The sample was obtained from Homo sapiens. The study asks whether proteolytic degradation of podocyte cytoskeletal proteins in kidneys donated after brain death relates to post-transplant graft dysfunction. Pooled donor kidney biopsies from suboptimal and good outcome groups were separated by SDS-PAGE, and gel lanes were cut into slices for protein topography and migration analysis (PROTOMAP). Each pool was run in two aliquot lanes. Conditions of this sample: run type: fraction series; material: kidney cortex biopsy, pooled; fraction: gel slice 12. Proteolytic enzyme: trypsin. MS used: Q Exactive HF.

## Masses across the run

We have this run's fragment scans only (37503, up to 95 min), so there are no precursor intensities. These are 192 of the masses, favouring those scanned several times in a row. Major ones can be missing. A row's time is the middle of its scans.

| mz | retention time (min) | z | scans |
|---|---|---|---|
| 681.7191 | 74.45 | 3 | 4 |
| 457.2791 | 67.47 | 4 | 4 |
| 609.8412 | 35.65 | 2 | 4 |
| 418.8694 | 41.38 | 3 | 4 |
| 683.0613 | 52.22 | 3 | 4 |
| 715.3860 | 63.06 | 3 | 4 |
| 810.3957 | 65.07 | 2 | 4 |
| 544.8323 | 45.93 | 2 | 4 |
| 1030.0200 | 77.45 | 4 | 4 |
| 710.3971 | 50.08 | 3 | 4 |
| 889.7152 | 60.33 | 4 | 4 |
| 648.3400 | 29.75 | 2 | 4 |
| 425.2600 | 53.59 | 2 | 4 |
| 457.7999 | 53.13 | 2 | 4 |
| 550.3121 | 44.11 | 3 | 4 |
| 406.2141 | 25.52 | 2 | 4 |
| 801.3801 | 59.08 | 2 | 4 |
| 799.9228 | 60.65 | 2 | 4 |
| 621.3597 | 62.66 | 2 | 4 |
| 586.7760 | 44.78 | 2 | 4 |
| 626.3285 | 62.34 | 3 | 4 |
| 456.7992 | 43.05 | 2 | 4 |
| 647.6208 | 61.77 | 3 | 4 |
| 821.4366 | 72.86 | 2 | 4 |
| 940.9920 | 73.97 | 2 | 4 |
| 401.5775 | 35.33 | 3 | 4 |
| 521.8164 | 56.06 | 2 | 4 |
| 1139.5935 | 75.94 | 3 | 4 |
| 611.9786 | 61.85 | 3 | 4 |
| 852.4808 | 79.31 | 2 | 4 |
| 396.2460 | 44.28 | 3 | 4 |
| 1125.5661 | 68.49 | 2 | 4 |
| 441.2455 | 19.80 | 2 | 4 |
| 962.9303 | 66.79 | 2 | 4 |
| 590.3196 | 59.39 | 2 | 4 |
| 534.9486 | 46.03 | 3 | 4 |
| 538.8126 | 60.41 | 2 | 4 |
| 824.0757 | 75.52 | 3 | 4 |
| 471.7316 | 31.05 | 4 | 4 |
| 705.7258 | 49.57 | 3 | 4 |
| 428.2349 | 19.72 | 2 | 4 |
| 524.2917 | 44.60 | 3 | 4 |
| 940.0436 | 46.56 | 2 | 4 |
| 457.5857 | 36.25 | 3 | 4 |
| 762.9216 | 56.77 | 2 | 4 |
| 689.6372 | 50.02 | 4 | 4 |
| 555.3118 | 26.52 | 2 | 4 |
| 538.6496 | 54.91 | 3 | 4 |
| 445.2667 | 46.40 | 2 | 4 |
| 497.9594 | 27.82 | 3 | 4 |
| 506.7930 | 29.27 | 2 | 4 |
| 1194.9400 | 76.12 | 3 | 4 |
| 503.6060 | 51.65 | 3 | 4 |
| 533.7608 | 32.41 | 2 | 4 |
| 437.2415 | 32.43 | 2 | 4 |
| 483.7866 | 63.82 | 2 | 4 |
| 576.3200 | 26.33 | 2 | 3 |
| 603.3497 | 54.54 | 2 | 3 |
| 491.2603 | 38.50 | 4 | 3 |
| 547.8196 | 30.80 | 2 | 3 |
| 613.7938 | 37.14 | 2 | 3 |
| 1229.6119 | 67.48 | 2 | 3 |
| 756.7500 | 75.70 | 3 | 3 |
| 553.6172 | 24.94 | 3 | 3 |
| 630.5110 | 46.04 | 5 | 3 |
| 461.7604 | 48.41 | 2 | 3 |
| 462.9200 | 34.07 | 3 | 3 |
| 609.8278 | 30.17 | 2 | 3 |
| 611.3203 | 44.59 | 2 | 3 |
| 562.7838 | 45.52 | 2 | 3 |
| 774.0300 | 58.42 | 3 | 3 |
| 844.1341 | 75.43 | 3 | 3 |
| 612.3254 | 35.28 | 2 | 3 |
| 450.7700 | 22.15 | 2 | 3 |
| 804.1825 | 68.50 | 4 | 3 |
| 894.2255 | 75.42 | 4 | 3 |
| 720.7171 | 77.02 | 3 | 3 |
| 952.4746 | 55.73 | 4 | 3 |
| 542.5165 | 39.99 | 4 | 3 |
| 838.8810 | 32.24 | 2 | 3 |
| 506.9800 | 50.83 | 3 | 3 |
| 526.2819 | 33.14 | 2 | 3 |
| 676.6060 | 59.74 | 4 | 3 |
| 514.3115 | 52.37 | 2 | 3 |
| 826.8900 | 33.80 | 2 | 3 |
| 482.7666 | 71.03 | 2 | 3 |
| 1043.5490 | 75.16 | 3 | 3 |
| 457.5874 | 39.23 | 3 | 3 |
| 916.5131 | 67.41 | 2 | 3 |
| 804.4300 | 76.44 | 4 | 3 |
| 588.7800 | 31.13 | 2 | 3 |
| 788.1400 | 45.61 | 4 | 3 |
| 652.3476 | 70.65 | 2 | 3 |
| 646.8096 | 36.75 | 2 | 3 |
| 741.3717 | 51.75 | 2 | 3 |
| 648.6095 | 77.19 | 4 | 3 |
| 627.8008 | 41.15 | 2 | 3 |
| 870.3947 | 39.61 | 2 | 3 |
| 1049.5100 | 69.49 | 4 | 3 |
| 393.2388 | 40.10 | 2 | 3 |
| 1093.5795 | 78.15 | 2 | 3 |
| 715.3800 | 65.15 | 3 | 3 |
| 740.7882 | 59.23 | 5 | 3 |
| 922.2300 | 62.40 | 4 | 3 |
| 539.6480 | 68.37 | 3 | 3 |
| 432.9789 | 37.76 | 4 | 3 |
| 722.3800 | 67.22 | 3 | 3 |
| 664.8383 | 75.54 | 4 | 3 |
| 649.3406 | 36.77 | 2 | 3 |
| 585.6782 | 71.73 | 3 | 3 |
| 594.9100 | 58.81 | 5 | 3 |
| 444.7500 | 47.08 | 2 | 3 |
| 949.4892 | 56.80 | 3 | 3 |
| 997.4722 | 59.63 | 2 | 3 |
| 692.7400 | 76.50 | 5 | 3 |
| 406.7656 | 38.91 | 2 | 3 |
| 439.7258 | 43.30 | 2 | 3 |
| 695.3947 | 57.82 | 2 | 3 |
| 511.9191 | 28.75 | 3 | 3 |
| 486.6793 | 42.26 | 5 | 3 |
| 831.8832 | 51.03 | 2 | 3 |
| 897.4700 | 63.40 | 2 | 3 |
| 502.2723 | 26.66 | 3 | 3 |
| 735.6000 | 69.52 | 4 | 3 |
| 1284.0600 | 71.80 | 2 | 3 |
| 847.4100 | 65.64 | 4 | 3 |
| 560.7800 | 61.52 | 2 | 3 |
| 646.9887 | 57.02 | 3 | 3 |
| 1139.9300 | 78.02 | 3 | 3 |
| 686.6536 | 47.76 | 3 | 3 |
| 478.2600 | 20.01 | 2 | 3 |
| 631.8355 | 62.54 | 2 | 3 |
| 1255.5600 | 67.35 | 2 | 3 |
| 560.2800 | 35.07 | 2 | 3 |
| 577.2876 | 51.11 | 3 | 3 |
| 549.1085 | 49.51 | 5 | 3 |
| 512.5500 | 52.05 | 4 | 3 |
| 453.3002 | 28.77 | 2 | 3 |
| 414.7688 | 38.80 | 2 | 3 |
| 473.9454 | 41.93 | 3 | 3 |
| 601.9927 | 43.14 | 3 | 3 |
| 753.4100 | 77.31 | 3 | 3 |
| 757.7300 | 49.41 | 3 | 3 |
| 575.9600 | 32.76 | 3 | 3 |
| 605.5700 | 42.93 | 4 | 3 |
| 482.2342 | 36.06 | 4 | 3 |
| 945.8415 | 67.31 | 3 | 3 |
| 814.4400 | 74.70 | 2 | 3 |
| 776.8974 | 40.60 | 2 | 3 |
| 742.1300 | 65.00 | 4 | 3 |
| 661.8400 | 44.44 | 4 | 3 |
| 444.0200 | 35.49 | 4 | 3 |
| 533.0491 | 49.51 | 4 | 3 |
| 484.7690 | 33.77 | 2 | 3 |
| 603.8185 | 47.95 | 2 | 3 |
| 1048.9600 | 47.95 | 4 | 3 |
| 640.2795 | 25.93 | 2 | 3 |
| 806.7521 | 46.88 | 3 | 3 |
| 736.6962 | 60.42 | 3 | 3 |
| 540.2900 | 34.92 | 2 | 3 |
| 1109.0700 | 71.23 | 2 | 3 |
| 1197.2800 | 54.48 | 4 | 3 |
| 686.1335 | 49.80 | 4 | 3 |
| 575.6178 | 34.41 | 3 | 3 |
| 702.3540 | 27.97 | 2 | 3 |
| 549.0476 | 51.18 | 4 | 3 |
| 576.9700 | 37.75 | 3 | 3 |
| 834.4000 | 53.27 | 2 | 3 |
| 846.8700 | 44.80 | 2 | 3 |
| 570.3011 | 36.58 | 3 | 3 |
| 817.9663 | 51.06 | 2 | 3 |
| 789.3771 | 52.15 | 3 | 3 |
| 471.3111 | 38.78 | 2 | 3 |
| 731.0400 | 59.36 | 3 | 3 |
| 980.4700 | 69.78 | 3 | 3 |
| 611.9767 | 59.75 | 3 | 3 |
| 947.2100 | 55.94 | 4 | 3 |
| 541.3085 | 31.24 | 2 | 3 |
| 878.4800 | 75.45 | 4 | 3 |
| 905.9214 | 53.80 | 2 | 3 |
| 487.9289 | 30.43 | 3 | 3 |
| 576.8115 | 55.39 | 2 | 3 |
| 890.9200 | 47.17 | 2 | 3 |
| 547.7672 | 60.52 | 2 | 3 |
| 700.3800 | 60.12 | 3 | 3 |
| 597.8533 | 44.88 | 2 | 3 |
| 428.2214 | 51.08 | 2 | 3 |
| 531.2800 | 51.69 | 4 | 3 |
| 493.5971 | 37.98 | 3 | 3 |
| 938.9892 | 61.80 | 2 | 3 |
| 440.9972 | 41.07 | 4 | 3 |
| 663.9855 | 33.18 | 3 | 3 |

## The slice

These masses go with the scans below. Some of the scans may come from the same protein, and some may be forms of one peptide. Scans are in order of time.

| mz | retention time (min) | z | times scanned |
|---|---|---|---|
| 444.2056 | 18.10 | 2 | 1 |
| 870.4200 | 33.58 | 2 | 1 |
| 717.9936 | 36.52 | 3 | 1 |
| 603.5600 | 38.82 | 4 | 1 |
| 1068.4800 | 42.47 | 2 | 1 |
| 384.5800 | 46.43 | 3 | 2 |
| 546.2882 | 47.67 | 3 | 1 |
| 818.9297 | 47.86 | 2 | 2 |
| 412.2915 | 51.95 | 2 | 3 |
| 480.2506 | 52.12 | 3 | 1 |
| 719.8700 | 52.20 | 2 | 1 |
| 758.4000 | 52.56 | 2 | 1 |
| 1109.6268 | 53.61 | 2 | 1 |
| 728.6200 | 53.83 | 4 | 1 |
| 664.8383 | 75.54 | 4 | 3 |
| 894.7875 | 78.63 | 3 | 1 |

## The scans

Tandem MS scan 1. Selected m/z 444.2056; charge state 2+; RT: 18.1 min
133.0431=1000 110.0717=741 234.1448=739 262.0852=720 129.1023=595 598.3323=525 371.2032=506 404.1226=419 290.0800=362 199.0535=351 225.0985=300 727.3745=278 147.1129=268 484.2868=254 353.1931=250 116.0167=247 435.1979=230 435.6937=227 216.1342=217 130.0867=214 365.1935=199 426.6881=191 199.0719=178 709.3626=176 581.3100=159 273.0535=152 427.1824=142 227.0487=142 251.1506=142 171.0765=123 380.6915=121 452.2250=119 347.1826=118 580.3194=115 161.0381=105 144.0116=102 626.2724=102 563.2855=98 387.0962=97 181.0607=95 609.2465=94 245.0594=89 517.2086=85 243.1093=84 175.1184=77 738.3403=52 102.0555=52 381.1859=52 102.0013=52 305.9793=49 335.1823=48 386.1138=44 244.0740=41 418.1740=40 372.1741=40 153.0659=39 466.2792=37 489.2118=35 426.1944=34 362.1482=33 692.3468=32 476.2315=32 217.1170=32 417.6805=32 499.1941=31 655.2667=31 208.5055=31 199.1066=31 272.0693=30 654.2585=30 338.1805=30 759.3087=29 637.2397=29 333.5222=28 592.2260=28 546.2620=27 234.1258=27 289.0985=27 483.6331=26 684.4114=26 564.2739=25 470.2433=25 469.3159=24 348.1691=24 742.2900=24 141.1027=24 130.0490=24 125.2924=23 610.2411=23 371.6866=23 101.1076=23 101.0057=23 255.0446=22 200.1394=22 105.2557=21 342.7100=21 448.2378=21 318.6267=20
Candidate sequences:
  C(cam)ENLHSK: 0.99
What each peak is:
133.04 → a_1
110.07 → immonium H
234.14 → y_2
262.09 → a_2
129.10 → y_1-18
598.33 → y_5
371.20 → y_3
404.12 → b_3
290.08 → b_2
225.10 → internal-HS
727.37 → y_6
147.11 → y_1
484.29 → y_4
353.19 → y_3-18
435.20 → precursor-18^2
435.69 → precursor-17^2
216.13 → y_2-18
130.09 → y_1-17
365.19 → internal-NLH
709.36 → y_6-18
581.31 → y_5-17
251.15 → internal-LH
452.23 → internal-NLHS
580.32 → y_5-18
387.10 → b_3-17
517.21 → b_4
102.06 → immonium E
386.11 → b_3-18
466.28 → y_4-18
489.21 → a_4
362.15 → b_6-18^2
217.12 → y_2-17
499.19 → b_4-18
272.07 → b_2-18
338.18 → internal-LHS
637.24 → b_5-17
101.11 → immonium K

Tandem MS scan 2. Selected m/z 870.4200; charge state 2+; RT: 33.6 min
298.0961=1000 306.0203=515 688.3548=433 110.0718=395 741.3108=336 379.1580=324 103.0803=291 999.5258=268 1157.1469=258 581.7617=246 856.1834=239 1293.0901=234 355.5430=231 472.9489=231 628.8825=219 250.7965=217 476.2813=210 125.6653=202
Candidate sequences:
  HC(cam)VSAGEPITPDVTEK: 0.60
  another sequence or form: 0.40
What each peak is:
298.10 → b_2
688.35 → y_6
110.07 → immonium H
741.31 → b_7
379.16 → b_3-18
999.53 → y_9

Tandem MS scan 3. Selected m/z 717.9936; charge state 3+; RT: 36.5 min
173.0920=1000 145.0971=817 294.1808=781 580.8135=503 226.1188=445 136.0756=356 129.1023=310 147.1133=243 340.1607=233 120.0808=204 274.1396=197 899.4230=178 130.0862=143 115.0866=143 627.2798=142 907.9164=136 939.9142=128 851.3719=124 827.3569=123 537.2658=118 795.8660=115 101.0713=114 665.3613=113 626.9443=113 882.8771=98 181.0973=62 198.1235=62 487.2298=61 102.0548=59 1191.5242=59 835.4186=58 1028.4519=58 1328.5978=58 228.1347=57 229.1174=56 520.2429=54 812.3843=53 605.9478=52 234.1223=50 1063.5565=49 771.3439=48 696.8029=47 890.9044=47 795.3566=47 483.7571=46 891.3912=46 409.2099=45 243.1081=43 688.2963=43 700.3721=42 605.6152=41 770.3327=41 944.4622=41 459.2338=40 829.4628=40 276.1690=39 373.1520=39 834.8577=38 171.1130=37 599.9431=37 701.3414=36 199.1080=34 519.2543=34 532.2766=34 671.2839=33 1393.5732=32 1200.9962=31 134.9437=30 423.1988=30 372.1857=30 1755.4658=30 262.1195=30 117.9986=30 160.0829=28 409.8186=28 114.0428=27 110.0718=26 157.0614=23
Candidate sequences:
  TATPQNFSNYESM(ox)KQDFK: 0.99
What each peak is:
173.09 → b_2
145.10 → a_2
294.18 → y_2
226.12 → internal-PQ
136.08 → immonium Y
129.10 → y_1-18
147.11 → y_1
340.16 → internal-PQN
120.08 → immonium F
274.14 → b_3
899.42 → y_7
130.09 → y_1-17
627.28 → y_15^3 isotope
907.92 → y_15-64^2
939.91 → y_15^2
827.36 → y_13^2
537.27 → y_4
101.07 → immonium Q
665.36 → y_5
626.94 → y_15^3
882.88 → y_14-17^2
181.10 → internal-TP-18
198.12 → internal-PQ-28
487.23 → internal-PQNF
102.05 → immonium E
1191.52 → y_9
1028.45 → y_8
1328.60 → y_11-64
520.24 → y_4-17
812.38 → y_6
234.12 → internal-NF-28
696.80 → y_11^2
795.36 → y_6-17
891.39 → y_14^2
409.21 → y_3
243.11 → internal-QN
688.30 → y_11-17^2
770.33 → y_12^2
276.17 → y_2-18
171.11 → internal-TP-28
199.11 → internal-TP
519.25 → y_4-18
372.19 → internal-KQD
262.12 → internal-NF

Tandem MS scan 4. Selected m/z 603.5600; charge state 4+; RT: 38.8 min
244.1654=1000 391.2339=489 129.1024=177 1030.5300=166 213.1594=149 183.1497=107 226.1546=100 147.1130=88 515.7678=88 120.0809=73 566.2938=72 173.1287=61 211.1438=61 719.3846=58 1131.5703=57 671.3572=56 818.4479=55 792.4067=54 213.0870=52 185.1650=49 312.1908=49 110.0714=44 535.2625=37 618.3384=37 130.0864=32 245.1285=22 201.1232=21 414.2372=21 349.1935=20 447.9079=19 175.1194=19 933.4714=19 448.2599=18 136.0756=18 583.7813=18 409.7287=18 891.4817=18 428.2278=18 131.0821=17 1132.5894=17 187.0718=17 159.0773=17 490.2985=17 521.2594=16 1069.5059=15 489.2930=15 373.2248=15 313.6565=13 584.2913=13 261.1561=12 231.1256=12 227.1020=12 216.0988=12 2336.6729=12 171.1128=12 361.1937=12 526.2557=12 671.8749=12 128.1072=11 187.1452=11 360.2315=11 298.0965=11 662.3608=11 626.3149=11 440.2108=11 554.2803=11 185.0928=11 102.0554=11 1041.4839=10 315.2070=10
Candidate sequences:
  SLKHC(cam)VSAGEPITPDVTEKWR isolated at M+1: 0.99
What each peak is:
1030.53 → y_8
515.77 → y_8^2
566.29 → y_9^2
173.13 → a_2
719.38 → y_5
1131.57 → y_9
671.36 → y_11^2
818.45 → y_6
312.19 → b_3-17
110.07 → immonium H
535.26 → b_10^2
618.34 → y_4
201.12 → b_2
447.91 → y_11^3
175.12 → y_1
933.47 → y_7
448.26 → b_4-18
583.78 → b_11^2
409.73 → y_6^2
521.26 → y_18^4
1069.51 → b_10
489.29 → y_3
313.66 → b_5^2
216.10 → internal-SAG
361.19 → y_2
526.26 → b_10-18^2
662.36 → y_11-18^2
626.31 → b_5
102.06 → immonium E

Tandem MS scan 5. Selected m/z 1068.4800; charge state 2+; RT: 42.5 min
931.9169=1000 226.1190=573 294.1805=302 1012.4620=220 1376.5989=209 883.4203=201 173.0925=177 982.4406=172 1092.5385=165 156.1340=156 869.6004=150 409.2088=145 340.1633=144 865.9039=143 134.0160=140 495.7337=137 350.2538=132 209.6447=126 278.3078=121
Relative to scan 3, this peptide measures about 16.01 Da lighter. The peaks in common include scan 3's b_2, y_2 and y_3. Shifted by that mass, divided by the ion's charge: scan 3's y_7 to 883.42, y_15^2 to 931.92.
Candidate sequences:
  TATPQNFSNYESMKQDFK: 0.90
What each peak is:
931.92 → y_15^2
226.12 → internal-PQ
294.18 → y_2
1012.46 → y_8
1376.60 → y_11
883.42 → y_7
173.09 → b_2
982.44 → y_16^2
409.21 → y_3

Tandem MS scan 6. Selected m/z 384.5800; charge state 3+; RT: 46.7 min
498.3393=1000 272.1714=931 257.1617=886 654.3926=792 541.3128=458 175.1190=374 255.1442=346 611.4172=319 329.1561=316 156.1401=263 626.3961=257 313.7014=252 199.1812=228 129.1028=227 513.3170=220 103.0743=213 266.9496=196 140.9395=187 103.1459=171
Candidate sequences:
  GDRVILILPR: 0.99
What each peak is:
498.34 → y_4
272.17 → y_2
654.39 → b_6
541.31 → b_5
175.12 → y_1
255.14 → y_2-17
611.42 → y_5
329.16 → b_3
626.40 → a_6
513.32 → a_5

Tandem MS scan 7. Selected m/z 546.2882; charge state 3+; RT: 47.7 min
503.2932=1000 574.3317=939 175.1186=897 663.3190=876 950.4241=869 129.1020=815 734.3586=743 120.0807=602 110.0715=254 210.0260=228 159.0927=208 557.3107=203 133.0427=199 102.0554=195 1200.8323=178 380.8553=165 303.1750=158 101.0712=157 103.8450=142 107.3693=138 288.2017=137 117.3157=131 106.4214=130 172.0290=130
Candidate sequences:
  KFANILSEAC(cam)SLQR: 0.99
What each peak is:
503.29 → y_4
574.33 → b_5
175.12 → y_1
663.32 → y_5
950.42 → y_8
734.36 → y_6
120.08 → immonium F
557.31 → b_5-17
133.04 → immonium C(cam)
102.06 → immonium E
303.18 → y_2
101.07 → immonium Q

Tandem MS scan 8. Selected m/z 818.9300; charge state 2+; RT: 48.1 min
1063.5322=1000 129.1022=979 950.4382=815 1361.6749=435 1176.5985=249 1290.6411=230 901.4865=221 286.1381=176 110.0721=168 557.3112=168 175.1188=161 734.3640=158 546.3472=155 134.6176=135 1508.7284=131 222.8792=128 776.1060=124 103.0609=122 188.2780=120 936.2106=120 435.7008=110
The same neutral mass as scan 7, in a different charge state and at about the same time. Recurring here: that scan's y_1, y_6 and y_8.
Candidate sequences:
  KFANILSEAC(cam)SLQR: 0.99
What each peak is:
1063.53 → y_9
950.44 → y_8
1361.67 → y_12
1176.60 → y_10
1290.64 → y_11
557.31 → b_5-17
175.12 → y_1
734.36 → y_6
1508.73 → y_13

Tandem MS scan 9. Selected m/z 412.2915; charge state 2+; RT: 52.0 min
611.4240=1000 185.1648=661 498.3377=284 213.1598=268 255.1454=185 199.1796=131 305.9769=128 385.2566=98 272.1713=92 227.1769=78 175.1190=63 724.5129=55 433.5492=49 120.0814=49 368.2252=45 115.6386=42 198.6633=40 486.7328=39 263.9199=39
Relative to scan 6, the neutral mass is about 328.15 Da lighter. Recurring here: scan 6's y_1, y_2, y_4 and y_5. Shifted by that mass: scan 6's b_5 to 213.16 (b_2 here).
Candidate sequences:
  VILILPR: 0.90
  VLLLLPR: 0.05
These differ only by I and L, which have the same mass.
What each peak is under the best match:
611.42 → y_5
185.16 → a_2
498.34 → y_4
213.16 → b_2
255.15 → y_2-17
199.18 → internal-IL-28
385.26 → y_3
272.17 → y_2
227.18 → internal-IL
175.12 → y_1
724.51 → y_6
368.23 → y_3-17

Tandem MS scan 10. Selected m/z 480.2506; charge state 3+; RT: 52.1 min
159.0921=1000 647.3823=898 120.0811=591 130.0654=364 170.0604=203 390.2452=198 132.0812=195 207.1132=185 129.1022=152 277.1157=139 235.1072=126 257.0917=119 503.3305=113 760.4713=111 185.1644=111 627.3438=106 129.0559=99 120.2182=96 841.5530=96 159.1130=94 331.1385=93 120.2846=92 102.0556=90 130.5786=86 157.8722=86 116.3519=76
Candidate sequences:
  WSFEELGSLSRK: 0.90
What each peak is:
159.09 → immonium W
647.38 → y_6
120.08 → immonium F
390.25 → y_3
207.11 → internal-SF-28
129.10 → y_1-18
277.12 → internal-FE
235.11 → internal-SF
503.33 → y_4
760.47 → y_7
102.06 → immonium E

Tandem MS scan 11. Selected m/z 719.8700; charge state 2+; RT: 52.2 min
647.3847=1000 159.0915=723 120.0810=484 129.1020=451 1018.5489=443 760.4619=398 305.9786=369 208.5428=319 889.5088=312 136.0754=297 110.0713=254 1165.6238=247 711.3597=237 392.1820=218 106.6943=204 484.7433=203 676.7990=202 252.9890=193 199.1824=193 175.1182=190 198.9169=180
Candidate sequences:
  WSFEELGSLSRK: 0.90
What each peak is:
647.38 → y_6
159.09 → immonium W
120.08 → immonium F
129.10 → y_1-18
1018.55 → y_9
760.46 → y_7
889.51 → y_8
1165.62 → y_10
711.36 → precursor-17^2

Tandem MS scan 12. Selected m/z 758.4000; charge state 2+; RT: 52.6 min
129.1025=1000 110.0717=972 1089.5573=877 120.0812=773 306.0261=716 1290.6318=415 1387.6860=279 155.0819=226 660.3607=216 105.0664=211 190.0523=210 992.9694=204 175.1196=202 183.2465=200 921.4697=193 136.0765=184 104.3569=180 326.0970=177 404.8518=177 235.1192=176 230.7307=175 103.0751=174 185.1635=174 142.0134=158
Candidate sequences:
  KPSNPAFWWINR: 0.90
What each peak is:
1089.56 → y_8
120.08 → immonium F
1290.63 → y_10
1387.69 → y_11
175.12 → y_1
921.47 → y_6

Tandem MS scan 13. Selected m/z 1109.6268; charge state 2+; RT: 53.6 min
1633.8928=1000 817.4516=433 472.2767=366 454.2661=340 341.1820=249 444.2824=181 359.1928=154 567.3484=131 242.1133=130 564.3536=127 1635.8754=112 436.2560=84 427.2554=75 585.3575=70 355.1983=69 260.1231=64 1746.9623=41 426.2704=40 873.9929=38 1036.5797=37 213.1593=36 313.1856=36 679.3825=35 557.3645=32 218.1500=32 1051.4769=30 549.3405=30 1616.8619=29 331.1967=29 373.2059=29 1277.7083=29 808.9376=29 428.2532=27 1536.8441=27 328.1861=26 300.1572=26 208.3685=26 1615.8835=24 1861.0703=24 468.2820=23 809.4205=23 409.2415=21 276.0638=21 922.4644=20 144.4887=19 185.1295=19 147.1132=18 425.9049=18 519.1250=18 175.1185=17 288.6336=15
Candidate sequences:
  TGTVLIPGTTQLTQKDILYR: 0.99
What each peak is:
1633.89 → y_14
817.45 → y_14^2
472.28 → b_5
454.27 → b_5-18
341.18 → b_4-18
444.28 → a_5
359.19 → b_4
567.35 → b_6-18
242.11 → b_3-18
564.35 → y_4
585.36 → b_6
260.12 → b_3
1746.96 → y_15
873.99 → y_15^2
1036.58 → y_8
213.16 → internal-VL
679.38 → y_5
557.36 → a_6
1616.86 → y_14-17
331.20 → a_4
1277.71 → y_10
808.94 → y_14-17^2
1536.84 → y_13
1615.88 → y_14-18
175.12 → y_1

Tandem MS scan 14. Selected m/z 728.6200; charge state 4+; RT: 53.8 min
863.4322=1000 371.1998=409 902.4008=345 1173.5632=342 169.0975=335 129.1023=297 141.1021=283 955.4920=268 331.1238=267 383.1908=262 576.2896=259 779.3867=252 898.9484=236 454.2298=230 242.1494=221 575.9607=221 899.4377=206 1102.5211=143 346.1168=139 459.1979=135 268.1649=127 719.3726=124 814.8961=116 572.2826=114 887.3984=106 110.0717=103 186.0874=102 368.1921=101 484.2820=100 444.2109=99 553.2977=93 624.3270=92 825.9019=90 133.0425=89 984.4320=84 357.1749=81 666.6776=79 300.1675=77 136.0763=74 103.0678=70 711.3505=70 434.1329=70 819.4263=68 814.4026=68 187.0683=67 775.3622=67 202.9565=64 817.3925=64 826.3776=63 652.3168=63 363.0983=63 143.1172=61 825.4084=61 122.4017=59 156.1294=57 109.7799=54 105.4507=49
Candidate sequences:
  ANC(cam)IITNDVLAPAVDAVASKC(cam)ENLHSK isolated at M+1: 0.98
What each peak is:
863.43 → y_16^2
371.20 → y_3
902.40 → b_8
1173.56 → y_10
169.10 → internal-AP
129.10 → y_1-18
141.10 → internal-AP-28
955.49 → y_18^2
331.12 → internal-TND
383.19 → internal-PAVD
576.29 → y_16^3 isotope
779.39 → y_14^2
898.95 → y_17^2
454.23 → internal-PAVDA
242.15 → internal-AVA
575.96 → y_16^3
1102.52 → y_9
346.12 → b_3
459.20 → b_4
268.16 → internal-PAV
814.90 → y_15^2
572.28 → b_5
887.40 → y_7
110.07 → immonium H
186.09 → b_2
484.28 → y_4
444.21 → y_7^2
553.30 → internal-PAVDAV
133.04 → immonium C(cam)
984.43 → b_9-17
357.17 → internal-ENL

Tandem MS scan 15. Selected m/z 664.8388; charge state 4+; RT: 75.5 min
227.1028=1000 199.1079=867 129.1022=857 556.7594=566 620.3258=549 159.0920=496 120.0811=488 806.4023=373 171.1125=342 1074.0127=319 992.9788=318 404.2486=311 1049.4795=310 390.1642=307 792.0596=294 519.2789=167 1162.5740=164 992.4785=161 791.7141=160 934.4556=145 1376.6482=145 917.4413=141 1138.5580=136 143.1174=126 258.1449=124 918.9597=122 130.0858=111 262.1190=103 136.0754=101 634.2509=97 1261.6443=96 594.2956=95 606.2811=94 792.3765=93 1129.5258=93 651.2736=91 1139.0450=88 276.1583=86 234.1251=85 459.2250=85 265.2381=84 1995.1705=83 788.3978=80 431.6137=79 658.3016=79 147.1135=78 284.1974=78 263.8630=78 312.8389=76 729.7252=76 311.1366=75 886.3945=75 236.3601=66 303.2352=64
Candidate sequences:
  LGIPEYFNFAKDVLDQWTDKEK: 0.99
What each peak is:
227.10 → internal-PE
199.11 → internal-PE-28
129.10 → y_1-18
620.33 → y_5
159.09 → immonium W
120.08 → immonium F
806.40 → y_6
171.11 → b_2
1074.01 → y_17^2
992.98 → y_16^2 isotope
404.25 → y_3
1049.48 → y_8
390.16 → internal-PEY
519.28 → y_4
1162.57 → y_9
992.48 → y_16^2
791.71 → y_19^3
934.46 → b_8
1376.65 → y_11
917.44 → b_8-17
1138.56 → y_18^2
143.12 → a_2
258.14 → y_2-18
918.96 → y_15^2
130.09 → y_1-17
262.12 → internal-FN
136.08 → immonium Y
1261.64 → y_10
1129.53 → y_18-18^2
651.27 → internal-PEYFN
276.16 → y_2
234.13 → internal-FN-28
459.23 → y_7-17^2
788.40 → y_13^2
147.11 → y_1
284.20 → b_3
311.14 → internal-YF

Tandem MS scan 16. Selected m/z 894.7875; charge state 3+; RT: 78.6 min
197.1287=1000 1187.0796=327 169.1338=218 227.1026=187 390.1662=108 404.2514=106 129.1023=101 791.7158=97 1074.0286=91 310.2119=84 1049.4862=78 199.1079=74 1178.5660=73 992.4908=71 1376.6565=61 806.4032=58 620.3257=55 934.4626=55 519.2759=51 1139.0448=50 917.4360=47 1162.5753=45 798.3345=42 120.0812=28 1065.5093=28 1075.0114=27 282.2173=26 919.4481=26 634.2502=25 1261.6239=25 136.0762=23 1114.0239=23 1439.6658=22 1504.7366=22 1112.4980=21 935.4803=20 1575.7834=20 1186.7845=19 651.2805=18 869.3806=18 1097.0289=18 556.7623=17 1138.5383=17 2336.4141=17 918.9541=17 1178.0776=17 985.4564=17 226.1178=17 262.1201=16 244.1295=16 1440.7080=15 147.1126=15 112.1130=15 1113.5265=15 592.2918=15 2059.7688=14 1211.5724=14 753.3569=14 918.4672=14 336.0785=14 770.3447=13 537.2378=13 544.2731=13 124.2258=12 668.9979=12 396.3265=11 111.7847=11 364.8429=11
Compared with scan 15, this peptide measures about 26.01 Da heavier. Recurring here: that scan's y_9, y_10, y_11, y_15^2, y_16^2, y_17^2, y_18^2 and y_19^3. Shifted by that mass: that scan's b_2 to 197.13, b_3 to 310.21.
Candidate sequences:
  (+26)-LGIPEYFNFAKDVLDQWTDKEK: 0.90
What each peak is:
197.13 → b_2
1187.08 → y_19^2
169.13 → a_2
227.10 → internal-PE
390.17 → internal-PEY
404.25 → y_3
129.10 → y_1-18
791.72 → y_19^3
1074.03 → y_17^2
310.21 → b_3
1049.49 → y_8
199.11 → internal-PE-28
1178.57 → b_10
992.49 → y_16^2
1376.66 → y_11
806.40 → y_6
620.33 → y_5
934.46 → y_7
519.28 → y_4
917.44 → y_7-17
1162.58 → y_9
120.08 → immonium F
1065.51 → y_17-17^2
282.22 → a_3
919.45 → y_15^2 isotope
1261.62 → y_10
136.08 → immonium Y
1504.74 → y_12
1575.78 → y_13
651.28 → internal-PEYFN
1138.54 → y_18^2
918.95 → y_15^2
1178.08 → y_19-18^2
262.12 → internal-FN
244.13 → internal-KD
147.11 → y_1
112.11 → a_1

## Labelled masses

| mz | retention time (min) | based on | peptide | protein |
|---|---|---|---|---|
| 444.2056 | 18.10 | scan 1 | C(cam)ENLHSK | ACSM3 |
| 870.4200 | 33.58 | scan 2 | HC(cam)VSAGEPITPDVTEK (uncertain) | ACSM3, if the peptide is right |
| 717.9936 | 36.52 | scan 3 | TATPQNFSNYESM(ox)KQDFK | ACSM3 |
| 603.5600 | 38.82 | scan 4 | SLKHC(cam)VSAGEPITPDVTEKWR isolated at M+1 | ACSM3 |
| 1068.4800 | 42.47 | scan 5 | TATPQNFSNYESMKQDFK | ACSM3 |
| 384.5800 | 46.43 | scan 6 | GDRVILILPR | ACSM3 |
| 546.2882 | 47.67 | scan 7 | KFANILSEAC(cam)SLQR | ACSM3 |
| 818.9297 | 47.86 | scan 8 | KFANILSEAC(cam)SLQR | ACSM3 |
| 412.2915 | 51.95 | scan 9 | VILILPR | ACSM3 (or a close relative) |
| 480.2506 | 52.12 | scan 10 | WSFEELGSLSRK | ACSM3 |
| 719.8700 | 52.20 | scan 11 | WSFEELGSLSRK | ACSM3 |
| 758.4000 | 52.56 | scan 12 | KPSNPAFWWINR | ACSM3 |
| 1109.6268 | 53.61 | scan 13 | TGTVLIPGTTQLTQKDILYR | ACSM3 |
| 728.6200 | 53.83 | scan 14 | ANC(cam)IITNDVLAPAVDAVASKC(cam)ENLHSK isolated at M+1 | ACSM3 |
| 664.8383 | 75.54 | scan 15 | LGIPEYFNFAKDVLDQWTDKEK | ACSM3 |
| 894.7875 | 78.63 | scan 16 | (+26)-LGIPEYFNFAKDVLDQWTDKEK | ACSM3 |

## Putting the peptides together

- Scans 1, 3, 4, 5, 6, 7, 8, 9, 10, 11, 12, 13, 14, 15 and 16: 11 peptides of Acyl-coenzyme A synthetase ACSM3, mitochondrial (ACSM3, Q53FZ2). These scans cover residues 34-73, 77-88, 95-129, 143-162, 168-194 and 345-365 of its 586 residues. 1 of the peptides could also come from a close relative. Scan 2 may belong here too.